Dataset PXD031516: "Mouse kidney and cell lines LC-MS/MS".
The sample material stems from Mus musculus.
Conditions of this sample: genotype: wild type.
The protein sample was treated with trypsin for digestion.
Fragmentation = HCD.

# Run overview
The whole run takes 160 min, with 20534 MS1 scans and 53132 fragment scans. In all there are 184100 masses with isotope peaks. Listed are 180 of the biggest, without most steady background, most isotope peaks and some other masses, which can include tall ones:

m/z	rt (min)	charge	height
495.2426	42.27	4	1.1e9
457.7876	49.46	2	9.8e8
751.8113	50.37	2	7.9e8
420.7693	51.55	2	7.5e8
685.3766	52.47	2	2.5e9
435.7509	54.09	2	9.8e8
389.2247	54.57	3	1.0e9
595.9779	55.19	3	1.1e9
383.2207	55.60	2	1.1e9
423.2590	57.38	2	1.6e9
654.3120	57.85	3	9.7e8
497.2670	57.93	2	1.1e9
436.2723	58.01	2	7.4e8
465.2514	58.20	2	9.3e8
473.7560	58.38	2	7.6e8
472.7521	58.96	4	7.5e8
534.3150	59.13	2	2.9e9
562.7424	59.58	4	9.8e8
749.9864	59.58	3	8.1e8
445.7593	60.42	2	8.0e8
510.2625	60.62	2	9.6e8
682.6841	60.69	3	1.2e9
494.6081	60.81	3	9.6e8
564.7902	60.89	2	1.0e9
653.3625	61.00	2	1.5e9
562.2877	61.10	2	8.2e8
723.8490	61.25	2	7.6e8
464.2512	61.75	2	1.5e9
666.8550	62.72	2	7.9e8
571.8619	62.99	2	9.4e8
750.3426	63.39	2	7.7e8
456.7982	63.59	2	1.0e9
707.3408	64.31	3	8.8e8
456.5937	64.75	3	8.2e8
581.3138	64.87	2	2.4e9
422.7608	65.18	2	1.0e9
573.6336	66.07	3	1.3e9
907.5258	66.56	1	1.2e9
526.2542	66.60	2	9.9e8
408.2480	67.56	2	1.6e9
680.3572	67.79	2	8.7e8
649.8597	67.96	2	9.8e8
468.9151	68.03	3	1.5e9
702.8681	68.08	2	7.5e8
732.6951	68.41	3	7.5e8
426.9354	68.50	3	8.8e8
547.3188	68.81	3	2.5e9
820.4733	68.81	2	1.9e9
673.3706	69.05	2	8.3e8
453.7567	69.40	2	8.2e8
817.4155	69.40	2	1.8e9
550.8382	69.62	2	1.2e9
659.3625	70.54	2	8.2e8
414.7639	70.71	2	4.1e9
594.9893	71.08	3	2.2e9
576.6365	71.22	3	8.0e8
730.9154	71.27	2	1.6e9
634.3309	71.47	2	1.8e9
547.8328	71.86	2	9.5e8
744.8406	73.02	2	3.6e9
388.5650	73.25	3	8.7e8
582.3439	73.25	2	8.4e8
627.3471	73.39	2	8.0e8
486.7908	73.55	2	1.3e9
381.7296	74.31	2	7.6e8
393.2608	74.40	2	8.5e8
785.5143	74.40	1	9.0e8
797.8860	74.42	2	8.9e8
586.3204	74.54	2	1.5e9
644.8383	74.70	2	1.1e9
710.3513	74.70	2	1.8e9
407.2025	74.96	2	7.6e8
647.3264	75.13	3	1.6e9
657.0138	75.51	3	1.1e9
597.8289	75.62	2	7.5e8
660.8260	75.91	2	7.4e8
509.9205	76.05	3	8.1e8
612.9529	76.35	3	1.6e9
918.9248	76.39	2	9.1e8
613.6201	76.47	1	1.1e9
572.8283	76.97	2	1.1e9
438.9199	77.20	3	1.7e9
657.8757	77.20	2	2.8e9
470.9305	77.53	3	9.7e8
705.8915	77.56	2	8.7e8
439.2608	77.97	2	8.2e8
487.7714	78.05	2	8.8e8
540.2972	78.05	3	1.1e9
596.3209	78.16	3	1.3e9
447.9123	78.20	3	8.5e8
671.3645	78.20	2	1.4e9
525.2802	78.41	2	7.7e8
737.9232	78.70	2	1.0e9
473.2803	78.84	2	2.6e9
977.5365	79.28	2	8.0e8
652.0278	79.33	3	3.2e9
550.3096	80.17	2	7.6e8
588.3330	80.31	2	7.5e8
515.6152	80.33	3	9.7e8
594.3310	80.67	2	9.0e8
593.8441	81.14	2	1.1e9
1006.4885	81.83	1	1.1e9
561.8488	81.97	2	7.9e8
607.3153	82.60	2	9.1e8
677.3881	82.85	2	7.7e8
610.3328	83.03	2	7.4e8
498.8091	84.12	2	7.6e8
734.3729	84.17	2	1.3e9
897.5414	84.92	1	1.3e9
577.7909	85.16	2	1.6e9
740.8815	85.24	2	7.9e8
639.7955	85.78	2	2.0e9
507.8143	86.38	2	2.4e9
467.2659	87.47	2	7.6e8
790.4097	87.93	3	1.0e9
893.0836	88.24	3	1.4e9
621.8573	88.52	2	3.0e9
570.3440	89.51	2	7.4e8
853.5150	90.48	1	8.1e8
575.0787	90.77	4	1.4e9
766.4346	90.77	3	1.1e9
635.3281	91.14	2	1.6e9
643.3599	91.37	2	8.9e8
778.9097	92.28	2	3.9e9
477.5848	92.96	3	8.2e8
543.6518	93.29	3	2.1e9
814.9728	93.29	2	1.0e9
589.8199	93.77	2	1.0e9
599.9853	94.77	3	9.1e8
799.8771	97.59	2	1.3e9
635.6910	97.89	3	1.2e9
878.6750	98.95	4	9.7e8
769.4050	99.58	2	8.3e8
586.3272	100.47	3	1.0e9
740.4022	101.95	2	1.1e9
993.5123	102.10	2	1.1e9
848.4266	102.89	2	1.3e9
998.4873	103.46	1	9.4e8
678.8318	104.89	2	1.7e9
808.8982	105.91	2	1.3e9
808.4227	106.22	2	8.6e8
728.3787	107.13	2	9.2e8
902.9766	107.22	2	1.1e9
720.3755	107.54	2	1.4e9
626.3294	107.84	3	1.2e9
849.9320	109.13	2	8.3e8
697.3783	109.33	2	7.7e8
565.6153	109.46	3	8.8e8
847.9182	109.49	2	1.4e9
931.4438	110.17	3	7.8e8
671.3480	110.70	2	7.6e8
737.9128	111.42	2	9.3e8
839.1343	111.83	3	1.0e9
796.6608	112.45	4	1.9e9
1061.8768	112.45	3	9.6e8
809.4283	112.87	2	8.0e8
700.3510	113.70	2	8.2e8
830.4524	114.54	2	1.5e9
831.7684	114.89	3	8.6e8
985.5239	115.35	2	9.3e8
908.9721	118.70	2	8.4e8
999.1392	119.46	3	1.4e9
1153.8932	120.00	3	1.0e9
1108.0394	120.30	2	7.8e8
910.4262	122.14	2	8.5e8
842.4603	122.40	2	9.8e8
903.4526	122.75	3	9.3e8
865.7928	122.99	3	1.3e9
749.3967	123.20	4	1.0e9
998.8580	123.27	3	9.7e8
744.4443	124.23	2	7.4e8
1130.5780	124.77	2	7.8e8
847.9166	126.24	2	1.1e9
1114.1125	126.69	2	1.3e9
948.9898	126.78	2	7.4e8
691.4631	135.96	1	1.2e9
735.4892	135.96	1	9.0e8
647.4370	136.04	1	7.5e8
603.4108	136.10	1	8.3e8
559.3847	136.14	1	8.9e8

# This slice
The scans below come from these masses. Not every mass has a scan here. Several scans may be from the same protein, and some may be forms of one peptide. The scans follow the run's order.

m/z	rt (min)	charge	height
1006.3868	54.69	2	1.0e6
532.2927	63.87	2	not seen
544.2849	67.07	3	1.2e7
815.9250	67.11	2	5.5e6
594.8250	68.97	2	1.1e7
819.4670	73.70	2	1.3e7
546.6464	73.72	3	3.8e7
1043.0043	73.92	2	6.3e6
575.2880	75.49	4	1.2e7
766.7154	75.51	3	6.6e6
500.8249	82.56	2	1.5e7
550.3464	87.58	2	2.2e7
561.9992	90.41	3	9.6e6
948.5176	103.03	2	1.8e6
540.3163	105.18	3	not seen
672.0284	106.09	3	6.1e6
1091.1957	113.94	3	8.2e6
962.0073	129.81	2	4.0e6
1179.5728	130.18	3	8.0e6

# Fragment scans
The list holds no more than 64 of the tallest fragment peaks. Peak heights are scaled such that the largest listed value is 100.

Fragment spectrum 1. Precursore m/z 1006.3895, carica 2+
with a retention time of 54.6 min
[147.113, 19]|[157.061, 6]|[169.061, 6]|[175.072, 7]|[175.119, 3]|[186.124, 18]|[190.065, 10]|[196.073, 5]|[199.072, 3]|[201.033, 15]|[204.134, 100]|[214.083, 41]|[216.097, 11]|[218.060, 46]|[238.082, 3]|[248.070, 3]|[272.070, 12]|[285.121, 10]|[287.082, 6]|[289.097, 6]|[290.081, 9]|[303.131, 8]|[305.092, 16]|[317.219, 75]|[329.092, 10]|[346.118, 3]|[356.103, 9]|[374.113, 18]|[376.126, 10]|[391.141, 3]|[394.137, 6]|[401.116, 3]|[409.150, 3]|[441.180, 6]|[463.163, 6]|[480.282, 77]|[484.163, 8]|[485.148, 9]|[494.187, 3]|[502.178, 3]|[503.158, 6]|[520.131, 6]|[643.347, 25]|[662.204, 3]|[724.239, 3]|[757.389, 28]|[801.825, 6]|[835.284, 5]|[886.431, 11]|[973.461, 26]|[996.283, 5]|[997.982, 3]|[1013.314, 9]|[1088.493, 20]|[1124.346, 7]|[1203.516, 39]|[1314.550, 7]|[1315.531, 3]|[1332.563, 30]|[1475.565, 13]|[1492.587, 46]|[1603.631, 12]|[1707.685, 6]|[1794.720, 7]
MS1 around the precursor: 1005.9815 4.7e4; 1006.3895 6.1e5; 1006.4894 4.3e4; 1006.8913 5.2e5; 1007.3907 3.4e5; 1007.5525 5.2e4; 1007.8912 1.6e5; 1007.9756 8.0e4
Top candidate: GC(cam)SSQC(cam)EDDSENYYLGK
How sure: firm
Fragment matches:
- y2, 204.134
- y4, 480.282
- y3, 317.219
- y12, 1492.587
- b2, 218.060
- y10, 1203.516
- y11, 1332.563
- y6, 757.389
- y8, 973.461
- y5, 643.347
- y9, 1088.493
- y1, 147.113
- b4-H2O, 374.113
- y2-H2O, 186.124
- b3, 305.092
- y12-NH3, 1475.565
- y13-NH3, 1603.631
- internal C(cam)E-H2O, 272.070
- internal SQ, 216.097
- y7, 886.431
- internal SSQ-H2O, 285.121
- a2, 190.065
- internal SQC(cam), 376.126
- internal C(cam)E, 290.081
- internal SSQ, 303.131
- y15, 1794.720
- internal SS, 175.072
- y11-H2O, 1314.550
- internal NYY, 441.180
- internal C(cam)EDD, 520.131
- b5-NH3, 503.158
- internal QC(cam), 289.097
- internal C(cam)SSQ, 463.163
- internal SS-H2O, 157.061
- b3-H2O, 287.082
- y14, 1707.685
- y13-H2O++, 801.825
- internal C(cam)S, 248.070
- b6-H2O, 662.204
- internal SENY, 494.187
- y11-NH3, 1315.531

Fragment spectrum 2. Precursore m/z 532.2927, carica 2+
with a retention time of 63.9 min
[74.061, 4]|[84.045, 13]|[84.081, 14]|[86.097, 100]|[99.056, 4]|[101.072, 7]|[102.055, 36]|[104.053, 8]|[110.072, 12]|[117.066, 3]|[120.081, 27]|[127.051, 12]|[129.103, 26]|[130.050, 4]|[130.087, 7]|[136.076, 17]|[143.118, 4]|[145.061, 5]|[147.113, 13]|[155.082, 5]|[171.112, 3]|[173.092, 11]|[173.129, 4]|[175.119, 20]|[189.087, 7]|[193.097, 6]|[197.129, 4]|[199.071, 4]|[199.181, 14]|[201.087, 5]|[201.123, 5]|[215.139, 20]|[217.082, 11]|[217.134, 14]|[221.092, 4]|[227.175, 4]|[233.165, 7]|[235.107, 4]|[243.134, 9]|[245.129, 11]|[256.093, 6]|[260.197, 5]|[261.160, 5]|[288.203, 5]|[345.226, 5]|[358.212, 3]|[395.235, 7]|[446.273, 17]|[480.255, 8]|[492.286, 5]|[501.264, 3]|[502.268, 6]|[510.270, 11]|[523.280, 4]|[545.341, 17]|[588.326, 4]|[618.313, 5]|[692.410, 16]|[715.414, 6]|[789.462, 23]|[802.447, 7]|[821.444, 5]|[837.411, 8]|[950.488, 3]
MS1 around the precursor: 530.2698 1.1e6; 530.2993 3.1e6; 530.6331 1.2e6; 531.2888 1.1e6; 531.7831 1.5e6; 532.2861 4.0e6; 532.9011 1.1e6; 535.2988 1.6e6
Top candidate: LEETVTMLK
How sure: good
Fragment matches:
- immonium L/I, 86.097
- immonium E, 102.055
- y1-H2O, 129.103
- a2, 215.139
- immonium K-NH3, 84.081
- y1, 147.113
- immonium E-H2O, 84.045
- b2, 243.134
- immonium M, 104.053
- y1-NH3, 130.087
- y2, 260.197
- y7, 821.444
- y4, 492.286
- immonium T, 74.061
- precursor-H2O++, 523.280
- y8, 950.488

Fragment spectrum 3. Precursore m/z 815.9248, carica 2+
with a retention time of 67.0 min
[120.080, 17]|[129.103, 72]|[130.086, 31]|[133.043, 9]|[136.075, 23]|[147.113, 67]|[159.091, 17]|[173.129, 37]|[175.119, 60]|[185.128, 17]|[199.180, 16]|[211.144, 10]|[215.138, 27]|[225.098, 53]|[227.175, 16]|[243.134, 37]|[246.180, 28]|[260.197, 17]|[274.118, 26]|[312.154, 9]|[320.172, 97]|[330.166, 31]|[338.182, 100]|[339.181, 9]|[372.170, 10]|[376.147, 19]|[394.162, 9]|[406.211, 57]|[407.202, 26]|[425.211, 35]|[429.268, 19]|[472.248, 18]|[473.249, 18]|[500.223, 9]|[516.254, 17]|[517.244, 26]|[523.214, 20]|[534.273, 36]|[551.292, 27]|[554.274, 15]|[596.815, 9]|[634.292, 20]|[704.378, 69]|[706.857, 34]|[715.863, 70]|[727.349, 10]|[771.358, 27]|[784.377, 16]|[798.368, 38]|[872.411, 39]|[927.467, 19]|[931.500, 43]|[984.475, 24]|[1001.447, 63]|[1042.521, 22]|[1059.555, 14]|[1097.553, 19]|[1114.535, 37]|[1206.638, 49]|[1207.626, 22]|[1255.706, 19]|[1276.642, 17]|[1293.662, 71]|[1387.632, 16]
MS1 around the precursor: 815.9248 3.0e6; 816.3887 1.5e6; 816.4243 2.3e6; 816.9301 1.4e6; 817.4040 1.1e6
Top candidate: SIHSFQNLGIQC(cam)VK
How sure: firm
Fragment matches:
- b3, 338.182
- b3-H2O, 320.172
- y1-H2O, 129.103
- y11, 1293.662
- y12++, 715.863
- y6, 704.378
- y1, 147.113
- y3, 406.211
- internal HS, 225.098
- y10, 1206.638
- y8, 931.500
- a2, 173.129
- y4, 534.273
- b4, 425.211
- y12-H2O++, 706.857
- y1-NH3, 130.086
- y2, 246.180
- b4-H2O, 407.202
- y4-NH3, 517.244
- b9, 984.475
- b11-H2O, 1207.626
- y9-NH3, 1042.521
- b8, 927.467
- b10, 1097.553
- y11-NH3, 1276.642
- immonium F, 120.080
- b5-H2O, 554.274
- y9, 1059.555
- internal HSFQ, 500.223
- immonium C(cam), 133.043

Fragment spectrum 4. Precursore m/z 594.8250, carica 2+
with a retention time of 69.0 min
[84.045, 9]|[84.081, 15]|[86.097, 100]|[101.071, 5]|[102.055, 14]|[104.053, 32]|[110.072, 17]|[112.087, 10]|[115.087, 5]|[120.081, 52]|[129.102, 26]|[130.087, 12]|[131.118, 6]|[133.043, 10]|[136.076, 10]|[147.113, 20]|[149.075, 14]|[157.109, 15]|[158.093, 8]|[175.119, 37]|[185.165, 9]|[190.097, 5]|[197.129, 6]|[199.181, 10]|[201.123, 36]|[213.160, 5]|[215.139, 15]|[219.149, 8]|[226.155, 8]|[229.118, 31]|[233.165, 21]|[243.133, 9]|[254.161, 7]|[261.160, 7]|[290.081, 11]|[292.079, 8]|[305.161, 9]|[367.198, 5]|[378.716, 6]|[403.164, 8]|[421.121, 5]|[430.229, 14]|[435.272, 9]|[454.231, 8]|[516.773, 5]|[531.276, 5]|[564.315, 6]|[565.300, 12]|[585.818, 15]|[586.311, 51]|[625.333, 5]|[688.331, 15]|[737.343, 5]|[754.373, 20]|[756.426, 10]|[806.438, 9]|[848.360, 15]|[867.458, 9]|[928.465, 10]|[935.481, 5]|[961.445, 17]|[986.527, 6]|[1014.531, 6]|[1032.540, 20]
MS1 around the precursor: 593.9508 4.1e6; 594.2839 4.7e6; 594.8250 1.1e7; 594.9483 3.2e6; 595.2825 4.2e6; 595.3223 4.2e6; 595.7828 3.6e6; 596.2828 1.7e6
Top candidate: RPELEEIFR
How sure: firm
Fragment matches:
- immonium L/I, 86.097
- immonium F, 120.081
- precursor-NH3++, 586.311
- y1, 175.119
- internal IF-CO, 233.165
- y8, 1032.540
- b6, 754.373
- y1-H2O, 157.109
- precursor-H2O++, 585.818
- internal EL-CO, 215.139
- immonium E, 102.055
- immonium R-NH3, 112.087
- y6, 806.438
- y3, 435.272
- y2-NH3, 305.161
- b7, 867.458
- immonium E-H2O, 84.045
- internal EL, 243.133
- y1-NH3, 158.093
- b2, 254.161
- internal IF, 261.160
- y4, 564.315
- b8, 1014.531
- a8, 986.527
- b5, 625.333
- y8++, 516.773
- y7, 935.481
- b6-NH3, 737.343
Probably mixed in: VELC(cam)SFSGYK [z=2] - y1 147.113, b2 229.118, y3 367.198, y4 454.231, y6 688.331, y7 848.360, y8 961.445

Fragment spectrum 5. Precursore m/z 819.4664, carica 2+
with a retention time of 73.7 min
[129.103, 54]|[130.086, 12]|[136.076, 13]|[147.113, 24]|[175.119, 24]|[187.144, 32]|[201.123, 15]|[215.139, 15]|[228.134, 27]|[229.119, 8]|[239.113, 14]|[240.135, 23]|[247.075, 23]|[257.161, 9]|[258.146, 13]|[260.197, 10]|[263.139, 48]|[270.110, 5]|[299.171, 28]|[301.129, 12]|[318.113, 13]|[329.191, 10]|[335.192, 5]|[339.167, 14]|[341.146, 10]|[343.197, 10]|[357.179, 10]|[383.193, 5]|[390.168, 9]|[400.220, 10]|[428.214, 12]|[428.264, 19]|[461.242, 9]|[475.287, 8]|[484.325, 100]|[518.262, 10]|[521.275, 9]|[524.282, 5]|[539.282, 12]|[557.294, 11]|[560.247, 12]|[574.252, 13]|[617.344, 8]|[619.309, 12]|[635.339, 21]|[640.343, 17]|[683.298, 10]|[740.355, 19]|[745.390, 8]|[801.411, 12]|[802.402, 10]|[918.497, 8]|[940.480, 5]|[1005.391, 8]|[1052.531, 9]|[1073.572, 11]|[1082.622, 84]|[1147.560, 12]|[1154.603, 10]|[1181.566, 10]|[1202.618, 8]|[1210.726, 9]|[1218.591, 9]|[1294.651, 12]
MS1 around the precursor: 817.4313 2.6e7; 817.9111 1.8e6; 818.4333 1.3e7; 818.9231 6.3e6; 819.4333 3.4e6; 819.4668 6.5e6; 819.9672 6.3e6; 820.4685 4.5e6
Top candidate: LNAEKPSSIVDPLVR
How sure: good
Fragment matches:
- y4, 484.325
- y10, 1082.622
- b3, 299.171
- b2, 228.134
- y1, 175.119
- b4, 428.214
- b5-NH3, 539.282
- a4, 400.220
- b11, 1154.603
- y11, 1210.726
- y2-NH3, 257.161

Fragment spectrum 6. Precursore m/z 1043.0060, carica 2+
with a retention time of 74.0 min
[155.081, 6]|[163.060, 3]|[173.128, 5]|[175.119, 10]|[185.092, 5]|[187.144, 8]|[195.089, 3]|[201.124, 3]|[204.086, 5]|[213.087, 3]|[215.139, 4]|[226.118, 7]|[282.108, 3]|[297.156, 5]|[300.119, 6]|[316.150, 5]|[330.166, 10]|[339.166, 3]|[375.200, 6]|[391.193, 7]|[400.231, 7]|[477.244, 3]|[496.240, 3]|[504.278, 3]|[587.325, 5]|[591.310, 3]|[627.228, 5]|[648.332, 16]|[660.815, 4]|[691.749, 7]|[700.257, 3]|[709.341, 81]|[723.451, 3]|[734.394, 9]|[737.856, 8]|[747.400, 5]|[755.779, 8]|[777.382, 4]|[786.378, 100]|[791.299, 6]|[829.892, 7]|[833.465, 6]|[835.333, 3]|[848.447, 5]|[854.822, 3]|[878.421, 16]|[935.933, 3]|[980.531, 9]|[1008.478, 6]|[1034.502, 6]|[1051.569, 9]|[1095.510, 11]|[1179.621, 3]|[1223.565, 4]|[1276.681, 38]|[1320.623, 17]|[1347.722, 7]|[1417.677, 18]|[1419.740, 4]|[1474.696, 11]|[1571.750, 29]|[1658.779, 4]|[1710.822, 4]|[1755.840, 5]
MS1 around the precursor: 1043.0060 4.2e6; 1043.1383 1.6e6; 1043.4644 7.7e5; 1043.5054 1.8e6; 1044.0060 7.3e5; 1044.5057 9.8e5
Top candidate: TLDPSPGPPQSC(cam)TVGSLSER
How sure: firm
Fragment matches:
- y15++, 786.378
- y13++, 709.341
- y15, 1571.750
- y13, 1417.677
- y12, 1320.623
- y6, 648.332
- y17++, 878.421
- y14, 1474.696
- y10, 1095.510
- b3, 330.166
- y1, 175.119
- y14++, 737.856
- a2, 187.144
- internal PQ, 226.118
- y3, 391.193
- y16++, 829.892
- internal DPS, 300.119
- internal PG, 155.081
- y9, 1008.478
- internal TV-CO, 173.128
- y17, 1755.840
- internal PS, 185.092
- y7, 747.400
- y8, 848.447
- y16, 1658.779
- y12++, 660.815
- b2, 215.139
- y11, 1223.565
- y4, 504.278
- internal PGPPQ, 477.244
- internal PSPG, 339.166
- internal DPS-H2O, 282.108
- y5, 591.310
- internal TV, 201.124
- y18++, 935.933
- b5-H2O, 496.240
- internal DP, 213.087

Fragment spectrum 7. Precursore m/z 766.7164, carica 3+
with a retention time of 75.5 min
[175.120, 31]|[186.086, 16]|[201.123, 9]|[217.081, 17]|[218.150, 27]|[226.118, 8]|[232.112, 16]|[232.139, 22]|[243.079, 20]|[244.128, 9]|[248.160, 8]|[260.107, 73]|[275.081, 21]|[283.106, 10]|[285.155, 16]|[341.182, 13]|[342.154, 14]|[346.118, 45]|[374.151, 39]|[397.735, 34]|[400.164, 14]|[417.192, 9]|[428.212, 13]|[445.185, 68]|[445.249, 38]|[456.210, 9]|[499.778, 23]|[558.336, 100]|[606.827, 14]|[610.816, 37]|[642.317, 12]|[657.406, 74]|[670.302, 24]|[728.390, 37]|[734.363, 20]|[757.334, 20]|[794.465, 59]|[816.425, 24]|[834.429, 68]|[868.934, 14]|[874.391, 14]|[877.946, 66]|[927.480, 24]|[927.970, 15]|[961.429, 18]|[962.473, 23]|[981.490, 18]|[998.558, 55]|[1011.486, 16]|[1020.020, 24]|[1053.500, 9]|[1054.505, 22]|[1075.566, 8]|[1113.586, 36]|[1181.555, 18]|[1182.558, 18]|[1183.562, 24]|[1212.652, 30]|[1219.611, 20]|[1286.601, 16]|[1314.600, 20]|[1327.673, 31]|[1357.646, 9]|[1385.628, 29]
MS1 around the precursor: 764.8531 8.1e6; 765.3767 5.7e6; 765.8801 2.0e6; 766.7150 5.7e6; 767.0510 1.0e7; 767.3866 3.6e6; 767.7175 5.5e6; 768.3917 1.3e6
Top candidate: VC(cam)NAVSPDKDVDGFHVINVGR
How sure: firm
Fragment matches:
- y5, 558.336
- y6, 657.406
- b2, 260.107
- y15++, 834.429
- b4, 445.185
- y16++, 877.946
- y7, 794.465
- y9, 998.558
- internal C(cam)NA, 346.118
- b3, 374.151
- y4, 445.249
- y13++, 728.390
- y10, 1113.586
- y7++, 397.735
- y12, 1327.673
- y1, 175.120
- y11, 1212.652
- y17++, 927.480
- y19++, 1020.020
- b13-H2O++, 670.302
- y9++, 499.778
- y2, 232.139
- internal C(cam)N, 275.081
- internal NAV, 285.155
- internal NA, 186.086
- a2, 232.112
- y16-H2O++, 868.934
- internal GFH, 342.154
- y11++, 606.827
- internal PDK, 341.182
- internal SPDK, 428.212
- internal PDKD, 456.210
- a4, 417.192
- b20-H2O++, 1053.500
- internal DK, 244.128

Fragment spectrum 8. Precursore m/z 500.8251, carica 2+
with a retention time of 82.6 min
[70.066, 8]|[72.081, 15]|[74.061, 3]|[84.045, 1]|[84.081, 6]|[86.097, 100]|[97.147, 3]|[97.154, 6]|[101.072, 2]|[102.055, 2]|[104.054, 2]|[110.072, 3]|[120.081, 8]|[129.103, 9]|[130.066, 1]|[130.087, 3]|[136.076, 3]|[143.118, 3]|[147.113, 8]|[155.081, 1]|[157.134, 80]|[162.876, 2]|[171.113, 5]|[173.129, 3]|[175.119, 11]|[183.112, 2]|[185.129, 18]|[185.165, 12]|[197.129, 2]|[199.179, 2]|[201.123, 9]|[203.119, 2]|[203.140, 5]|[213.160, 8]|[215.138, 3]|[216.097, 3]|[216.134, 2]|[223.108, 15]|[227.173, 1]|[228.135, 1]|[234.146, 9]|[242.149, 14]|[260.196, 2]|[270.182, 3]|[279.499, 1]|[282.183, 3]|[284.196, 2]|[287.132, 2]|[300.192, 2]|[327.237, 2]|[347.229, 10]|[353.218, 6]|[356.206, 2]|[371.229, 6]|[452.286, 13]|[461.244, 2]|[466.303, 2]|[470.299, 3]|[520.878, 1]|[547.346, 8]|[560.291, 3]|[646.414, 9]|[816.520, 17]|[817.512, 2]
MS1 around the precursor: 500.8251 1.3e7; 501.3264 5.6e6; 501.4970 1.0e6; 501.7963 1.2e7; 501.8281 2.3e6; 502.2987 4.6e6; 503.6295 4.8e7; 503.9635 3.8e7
Top candidate: AIGLVTVISK
How sure: firm
Fragment matches:
- immonium L/I, 86.097
- a2, 157.134
- b2, 185.129
- y8, 816.520
- immonium V, 72.081
- b3, 242.149
- internal LV-CO, 185.165
- y3, 347.229
- y2, 234.146
- y1-H2O, 129.103
- internal VT, 201.123
- y6, 646.414
- y5, 547.346
- y1, 147.113
- internal LV, 213.160
- immonium K-NH3, 84.081
- internal GLVT, 371.229
- internal IG, 171.113
- y1-NH3, 130.087
- internal VT-CO, 173.129
- internal IG-CO, 143.118
- internal GLV, 270.182
- immonium T, 74.061
- internal VTV-H2O, 282.183
- internal VT-H2O, 183.112
- internal VTV, 300.192
- internal IGL, 284.196
- y2-H2O, 216.134

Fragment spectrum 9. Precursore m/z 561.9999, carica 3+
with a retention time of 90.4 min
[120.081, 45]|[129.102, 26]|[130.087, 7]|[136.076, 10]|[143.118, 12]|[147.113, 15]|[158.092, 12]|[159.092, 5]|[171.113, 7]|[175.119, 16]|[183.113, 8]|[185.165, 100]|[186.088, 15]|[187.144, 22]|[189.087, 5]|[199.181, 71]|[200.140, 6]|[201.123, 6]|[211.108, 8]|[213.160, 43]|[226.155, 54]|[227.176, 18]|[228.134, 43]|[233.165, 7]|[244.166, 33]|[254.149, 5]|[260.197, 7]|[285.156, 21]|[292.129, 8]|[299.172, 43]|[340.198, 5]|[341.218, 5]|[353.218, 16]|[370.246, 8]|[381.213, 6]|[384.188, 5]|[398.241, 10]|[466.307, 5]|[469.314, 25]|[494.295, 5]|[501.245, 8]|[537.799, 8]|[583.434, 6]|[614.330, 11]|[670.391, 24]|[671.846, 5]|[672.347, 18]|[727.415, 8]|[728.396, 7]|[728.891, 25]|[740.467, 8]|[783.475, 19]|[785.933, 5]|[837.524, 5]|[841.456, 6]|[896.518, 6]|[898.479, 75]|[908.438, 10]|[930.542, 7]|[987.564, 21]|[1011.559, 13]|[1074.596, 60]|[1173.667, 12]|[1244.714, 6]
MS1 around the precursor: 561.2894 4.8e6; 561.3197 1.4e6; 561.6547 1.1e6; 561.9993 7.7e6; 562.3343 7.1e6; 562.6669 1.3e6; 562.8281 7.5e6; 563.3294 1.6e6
Top candidate: VILNAVSGFLSNPKPK
How sure: firm
Fragment matches:
- a2, 185.165
- y10, 1074.596
- y2-H2O, 226.155
- immonium F, 120.081
- internal LNA, 299.172
- b2, 213.160
- y2, 244.166
- y1-H2O, 129.102
- y4, 469.314
- y6, 670.391
- y9, 987.564
- internal NAV, 285.156
- y7, 783.475
- y1, 147.113
- y11, 1173.667
- internal LNAV, 398.241
- internal SGF, 292.129
- y14-H2O++, 727.415
- y10++, 537.799
- y8, 930.542
- y1-NH3, 130.087
- internal NPK, 340.198
- b5-NH3, 494.295
- internal ILN, 341.218

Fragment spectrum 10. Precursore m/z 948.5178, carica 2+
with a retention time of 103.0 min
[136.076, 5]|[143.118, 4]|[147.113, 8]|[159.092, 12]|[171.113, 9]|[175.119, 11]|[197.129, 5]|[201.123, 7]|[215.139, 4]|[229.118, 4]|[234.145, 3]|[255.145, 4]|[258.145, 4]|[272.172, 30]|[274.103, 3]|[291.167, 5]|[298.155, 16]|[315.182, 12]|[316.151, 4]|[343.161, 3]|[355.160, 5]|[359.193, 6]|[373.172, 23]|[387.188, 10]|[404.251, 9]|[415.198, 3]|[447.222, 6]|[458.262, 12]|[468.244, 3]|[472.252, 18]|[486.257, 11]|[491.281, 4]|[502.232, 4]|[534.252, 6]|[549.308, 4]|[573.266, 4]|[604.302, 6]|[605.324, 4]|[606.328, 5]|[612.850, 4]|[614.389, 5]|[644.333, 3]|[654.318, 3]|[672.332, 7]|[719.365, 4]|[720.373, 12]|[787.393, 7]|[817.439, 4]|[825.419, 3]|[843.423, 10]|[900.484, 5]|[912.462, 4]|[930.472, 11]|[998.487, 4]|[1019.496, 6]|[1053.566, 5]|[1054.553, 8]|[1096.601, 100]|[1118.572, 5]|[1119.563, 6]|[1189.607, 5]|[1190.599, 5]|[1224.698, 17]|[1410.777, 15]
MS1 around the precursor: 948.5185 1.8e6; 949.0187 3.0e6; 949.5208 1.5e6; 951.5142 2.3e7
Top candidate: VASDIWKPVLSIDAEPR
How sure: firm
Fragment matches:
- y10, 1096.601
- y2, 272.172
- b4, 373.172
- y4, 472.252
- y11, 1224.698
- y12, 1410.777
- immonium W, 159.092
- internal WK, 315.182
- a5, 458.262
- b5, 486.257
- y1, 175.119
- internal ASDI, 387.188
- b2, 171.113
- b6, 672.332
- internal LS, 201.123
- y7, 787.393
- y8, 900.484
- b4-H2O, 355.160
- internal PV, 197.129
- y2-NH3, 255.145
- b3, 258.145
- internal SDIW, 502.232
- internal SDI, 316.151
- internal DI, 229.118
- y11++, 612.850
- a2, 143.118
- internal DIW, 415.198
- b5-H2O, 468.244
- internal ASD, 274.103

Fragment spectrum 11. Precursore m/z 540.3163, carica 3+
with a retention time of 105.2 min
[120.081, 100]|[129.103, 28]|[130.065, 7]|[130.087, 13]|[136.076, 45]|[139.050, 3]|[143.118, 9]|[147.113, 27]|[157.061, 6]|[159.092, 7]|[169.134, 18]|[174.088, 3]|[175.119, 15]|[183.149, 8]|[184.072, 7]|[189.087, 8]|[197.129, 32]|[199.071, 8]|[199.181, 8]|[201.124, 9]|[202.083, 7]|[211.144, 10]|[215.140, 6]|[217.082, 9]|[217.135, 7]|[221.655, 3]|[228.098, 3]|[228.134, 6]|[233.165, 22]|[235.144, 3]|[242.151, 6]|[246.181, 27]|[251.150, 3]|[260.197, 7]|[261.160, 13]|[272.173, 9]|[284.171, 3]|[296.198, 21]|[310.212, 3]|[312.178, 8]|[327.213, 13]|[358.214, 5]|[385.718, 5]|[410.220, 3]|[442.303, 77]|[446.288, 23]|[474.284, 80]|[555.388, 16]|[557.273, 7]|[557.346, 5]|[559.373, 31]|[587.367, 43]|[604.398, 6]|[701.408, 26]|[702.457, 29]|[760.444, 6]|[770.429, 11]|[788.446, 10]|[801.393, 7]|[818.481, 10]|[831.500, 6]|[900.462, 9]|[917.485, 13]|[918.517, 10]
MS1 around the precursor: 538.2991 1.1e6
Top candidate: RGLFINSEFLPVVK
How sure: firm
Fragment matches:
- immonium F, 120.081
- b4, 474.284
- y4, 442.303
- b5, 587.367
- internal PV, 197.129
- a5, 559.373
- y6, 702.457
- y1-H2O, 129.103
- y1, 147.113
- y2, 246.181
- b6, 701.408
- a4, 446.288
- internal LF-CO, 233.165
- internal PVV, 296.198
- internal PV-CO, 169.134
- y5, 555.388
- b8, 917.485
- b3, 327.213
- y1-NH3, 130.087
- internal LF, 261.160
- b7-H2O, 770.429
- internal LP, 211.144
- b7, 788.446
- internal SE, 217.082
- b8-NH3, 900.462
- internal SE-H2O, 199.071
- internal SE-CO, 189.087
- internal LP-CO, 183.149
- internal NS-H2O, 184.072
- internal NS, 202.083
- y7, 831.500
- internal IN, 228.134
- a7, 760.444
- internal FLP, 358.214
- b7-H2O++, 385.718
- internal LPV, 310.212
- internal NS-CO, 174.088
- y4++, 221.655

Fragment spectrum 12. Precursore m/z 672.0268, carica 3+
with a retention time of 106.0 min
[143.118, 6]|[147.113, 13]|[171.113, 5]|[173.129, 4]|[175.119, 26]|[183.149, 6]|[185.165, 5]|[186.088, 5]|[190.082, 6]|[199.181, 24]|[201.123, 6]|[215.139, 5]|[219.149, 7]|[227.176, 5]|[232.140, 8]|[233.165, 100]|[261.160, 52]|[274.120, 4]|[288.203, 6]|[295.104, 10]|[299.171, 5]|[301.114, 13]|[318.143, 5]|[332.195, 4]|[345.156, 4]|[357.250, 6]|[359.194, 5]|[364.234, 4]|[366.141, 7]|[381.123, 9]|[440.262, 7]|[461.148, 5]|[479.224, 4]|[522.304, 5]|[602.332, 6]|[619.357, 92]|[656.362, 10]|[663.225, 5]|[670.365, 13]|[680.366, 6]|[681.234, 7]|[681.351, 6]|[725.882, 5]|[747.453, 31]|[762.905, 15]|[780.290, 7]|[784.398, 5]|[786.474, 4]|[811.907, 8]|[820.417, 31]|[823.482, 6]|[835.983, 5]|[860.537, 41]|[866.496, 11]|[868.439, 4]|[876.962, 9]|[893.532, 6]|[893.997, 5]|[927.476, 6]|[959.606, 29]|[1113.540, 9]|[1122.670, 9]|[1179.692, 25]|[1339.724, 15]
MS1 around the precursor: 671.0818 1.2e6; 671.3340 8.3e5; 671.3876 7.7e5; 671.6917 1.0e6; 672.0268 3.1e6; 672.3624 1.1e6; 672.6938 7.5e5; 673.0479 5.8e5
Top candidate: FLIN(deam)GQC(cam)GYVLKPAYLR picked at isotope +1
How sure: good
Fragment matches:
- a2, 233.165
- y5, 619.357
- b2, 261.160
- y7, 860.537
- y6, 747.453
- y14++, 820.417
- y8, 959.606
- y1, 175.119
- y10, 1179.692
- internal LI-CO, 199.181
- y11, 1339.724
- y13++, 762.905
- internal N(deam)GQ, 301.114
- y11++, 670.365
- internal C(cam)GY, 381.123
- y9, 1122.670
- y15++, 876.962
- y14-NH3++, 811.907
- y2, 288.203
- y5-NH3, 602.332
- internal LI, 227.176
- internal GQ, 186.088
- y4, 522.304
- y12-NH3++, 725.882
- internal N(deam)GQC(cam), 461.148
- y15-NH3++, 868.439

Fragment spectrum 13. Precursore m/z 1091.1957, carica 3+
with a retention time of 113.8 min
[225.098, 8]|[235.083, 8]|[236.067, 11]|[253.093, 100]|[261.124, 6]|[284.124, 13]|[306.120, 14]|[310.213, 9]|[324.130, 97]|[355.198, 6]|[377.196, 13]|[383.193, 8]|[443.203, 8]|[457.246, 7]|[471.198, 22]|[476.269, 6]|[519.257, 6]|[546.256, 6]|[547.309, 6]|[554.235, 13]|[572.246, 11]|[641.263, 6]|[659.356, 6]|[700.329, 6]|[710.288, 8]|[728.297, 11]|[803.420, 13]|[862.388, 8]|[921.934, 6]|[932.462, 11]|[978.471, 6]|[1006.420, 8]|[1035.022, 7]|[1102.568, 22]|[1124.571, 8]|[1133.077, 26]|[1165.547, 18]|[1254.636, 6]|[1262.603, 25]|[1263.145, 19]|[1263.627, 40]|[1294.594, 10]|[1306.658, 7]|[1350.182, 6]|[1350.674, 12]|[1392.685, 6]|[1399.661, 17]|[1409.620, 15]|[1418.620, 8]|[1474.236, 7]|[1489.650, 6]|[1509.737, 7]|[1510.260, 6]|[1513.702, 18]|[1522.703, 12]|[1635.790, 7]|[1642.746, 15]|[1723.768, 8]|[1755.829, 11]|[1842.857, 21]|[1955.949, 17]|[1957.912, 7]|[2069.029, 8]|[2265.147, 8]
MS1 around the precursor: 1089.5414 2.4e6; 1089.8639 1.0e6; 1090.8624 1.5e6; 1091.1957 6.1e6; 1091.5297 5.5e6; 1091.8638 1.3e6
Top candidate: DHAFTSSPYPVILSLENHC(cam)GLEQQAVMAR picked at isotope +1
How sure: firm
Fragment matches:
- b2, 253.093
- b3, 324.130
- y20++, 1133.077
- y11, 1262.603
- b4, 471.198
- y10, 1102.568
- y16, 1842.857
- y22++, 1263.145
- y13, 1513.702
- y12, 1399.661
- y17, 1955.949
- y14, 1642.746
- b3-H2O, 306.120
- b5-H2O, 554.235
- y7, 803.420
- y3, 377.196
- y24++ M+1, 1350.674
- y8, 932.462
- b7-H2O, 728.297
- b5, 572.246
- y15, 1755.829
- internal PVI, 310.213
- a2, 225.098
- b9, 1006.420
- a4, 443.203
- b2-H2O, 235.083
- y20, 2265.147
- y18, 2069.029
- y20-NH3++, 1124.571
- y23++, 1306.658
- y26++, 1474.236
- y27++, 1509.737
- precursor++, 1635.790
- internal PYPV, 457.246
- y18++, 1035.022
- y4, 476.269
- y17++, 978.471
- y5, 547.309
- internal PY, 261.124
- y24++, 1350.182
- y12++, 700.329
- y16++, 921.934
- y22-NH3++, 1254.636
- b6-H2O, 641.263

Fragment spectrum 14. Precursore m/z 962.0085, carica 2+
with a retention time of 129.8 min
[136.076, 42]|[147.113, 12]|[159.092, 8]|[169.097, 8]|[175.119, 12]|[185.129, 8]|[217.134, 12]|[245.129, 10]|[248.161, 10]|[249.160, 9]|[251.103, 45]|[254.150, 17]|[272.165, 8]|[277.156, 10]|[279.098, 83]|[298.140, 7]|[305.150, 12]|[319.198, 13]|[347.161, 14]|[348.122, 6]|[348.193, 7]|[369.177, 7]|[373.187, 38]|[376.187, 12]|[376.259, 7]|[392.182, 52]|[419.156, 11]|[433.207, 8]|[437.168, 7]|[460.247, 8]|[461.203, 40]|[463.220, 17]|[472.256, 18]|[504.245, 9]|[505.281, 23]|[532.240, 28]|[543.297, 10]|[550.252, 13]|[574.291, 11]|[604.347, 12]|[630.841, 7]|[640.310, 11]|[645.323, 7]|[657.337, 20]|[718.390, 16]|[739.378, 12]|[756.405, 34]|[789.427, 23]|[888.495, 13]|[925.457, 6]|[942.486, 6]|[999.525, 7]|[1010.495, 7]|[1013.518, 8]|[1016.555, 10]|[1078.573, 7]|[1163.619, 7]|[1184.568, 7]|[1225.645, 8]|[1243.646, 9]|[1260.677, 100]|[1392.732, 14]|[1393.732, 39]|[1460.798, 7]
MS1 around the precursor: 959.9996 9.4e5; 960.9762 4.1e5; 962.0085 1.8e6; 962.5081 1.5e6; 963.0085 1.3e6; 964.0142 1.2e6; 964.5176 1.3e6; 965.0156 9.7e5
Top candidate: DYIASLPFQVANVWATK
How sure: firm
Fragment matches:
- y11, 1260.677
- b2, 279.098
- b3, 392.182
- a2, 251.103
- immonium Y, 136.076
- internal PFQ, 373.187
- b5-H2O, 532.240
- y4, 505.281
- y7, 789.427
- internal PFQVAN, 657.337
- internal PFQV, 472.256
- b4, 463.220
- y6, 718.390
- y8, 888.495
- y3, 319.198
- b5, 550.252
- y5, 604.347
- y1, 147.113
- internal PF-CO, 217.134
- internal PFQVA, 543.297
- y9, 1016.555
- internal PF, 245.129
- y2, 248.161
- internal YI, 277.156
- internal YI-CO, 249.160
- y11-NH3, 1243.646
- internal IA, 185.129
- immonium W, 159.092
- y10, 1163.619
- internal YIA, 348.193
- y9-NH3, 999.525
- y13, 1460.798
- y11++, 630.841
- b6-H2O, 645.323

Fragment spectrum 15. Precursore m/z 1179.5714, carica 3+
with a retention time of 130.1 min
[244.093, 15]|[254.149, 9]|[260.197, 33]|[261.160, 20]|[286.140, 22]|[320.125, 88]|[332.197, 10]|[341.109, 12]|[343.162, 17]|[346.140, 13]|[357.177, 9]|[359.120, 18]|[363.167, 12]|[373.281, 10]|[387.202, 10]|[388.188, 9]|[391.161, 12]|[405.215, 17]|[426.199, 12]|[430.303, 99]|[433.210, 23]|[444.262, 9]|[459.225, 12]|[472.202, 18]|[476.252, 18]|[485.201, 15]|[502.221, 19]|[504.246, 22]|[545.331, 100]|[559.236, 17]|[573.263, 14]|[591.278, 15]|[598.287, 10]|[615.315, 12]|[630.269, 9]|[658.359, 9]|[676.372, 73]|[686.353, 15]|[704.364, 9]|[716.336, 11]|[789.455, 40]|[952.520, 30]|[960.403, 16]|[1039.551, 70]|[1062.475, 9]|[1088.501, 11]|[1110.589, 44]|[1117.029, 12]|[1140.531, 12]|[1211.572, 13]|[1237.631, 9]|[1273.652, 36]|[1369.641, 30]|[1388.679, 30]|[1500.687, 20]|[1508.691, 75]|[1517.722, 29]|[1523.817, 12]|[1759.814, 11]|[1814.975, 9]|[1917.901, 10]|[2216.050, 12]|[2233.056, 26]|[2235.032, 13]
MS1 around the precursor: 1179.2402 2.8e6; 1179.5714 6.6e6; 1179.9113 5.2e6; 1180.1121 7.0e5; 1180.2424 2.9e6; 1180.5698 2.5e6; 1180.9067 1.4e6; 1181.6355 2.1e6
Top candidate: unknown

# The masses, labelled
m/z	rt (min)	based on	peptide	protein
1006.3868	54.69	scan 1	GC(cam)SSQC(cam)EDDSENYYLGK	Psca
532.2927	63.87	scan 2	LEETVTMLK	Gxylt1
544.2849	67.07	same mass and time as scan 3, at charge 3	SIHSFQNLGIQC(cam)VK	Rela
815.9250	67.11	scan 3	SIHSFQNLGIQC(cam)VK	Rela
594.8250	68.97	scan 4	RPELEEIFR	Plcd3
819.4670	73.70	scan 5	LNAEKPSSIVDPLVR	Plcd3
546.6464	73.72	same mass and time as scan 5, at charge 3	LNAEKPSSIVDPLVR	Plcd3
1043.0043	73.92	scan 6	TLDPSPGPPQSC(cam)TVGSLSER	Plcd3
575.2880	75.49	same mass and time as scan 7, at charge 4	VC(cam)NAVSPDKDVDGFHVINVGR	Mthfd2
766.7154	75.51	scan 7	VC(cam)NAVSPDKDVDGFHVINVGR	Mthfd2
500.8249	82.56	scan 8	AIGLVTVISK	Psca
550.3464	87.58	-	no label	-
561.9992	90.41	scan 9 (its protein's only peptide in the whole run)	VILNAVSGFLSNPKPK	Tor1a (rests on one peptide)
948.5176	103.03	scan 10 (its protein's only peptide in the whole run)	VASDIWKPVLSIDAEPR	Champ1 (rests on one peptide)
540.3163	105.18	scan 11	RGLFINSEFLPVVK	Anapc1
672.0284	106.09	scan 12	FLIN(deam)GQC(cam)GYVLKPAYLR picked at isotope +1	Plcd3
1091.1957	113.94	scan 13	DHAFTSSPYPVILSLENHC(cam)GLEQQAVMAR picked at isotope +1	Plcd3
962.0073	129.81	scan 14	DYIASLPFQVANVWATK	Anapc1
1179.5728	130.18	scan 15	no label	-

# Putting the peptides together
- Scans 1 and 8: 2 peptides of Prostate stem cell antigen (Psca, P57096). These scans cover residues 55-81 of its 123 residues.
- Scans 4, 5, 6, 12 and 13: 5 peptides of 1-phosphatidylinositol 4,5-bisphosphate phosphodiesterase delta-3 (Plcd3, Q8K2J0). These scans cover residues 249-257, 412-440, 538-557, 624-640 and 671-685 of its 785 residues.
- Scans 11 and 14: 2 peptides of Anaphase-promoting complex subunit 1 (Anapc1, P53995). These scans cover residues 168-184 and 1836-1849 of its 1944 residues.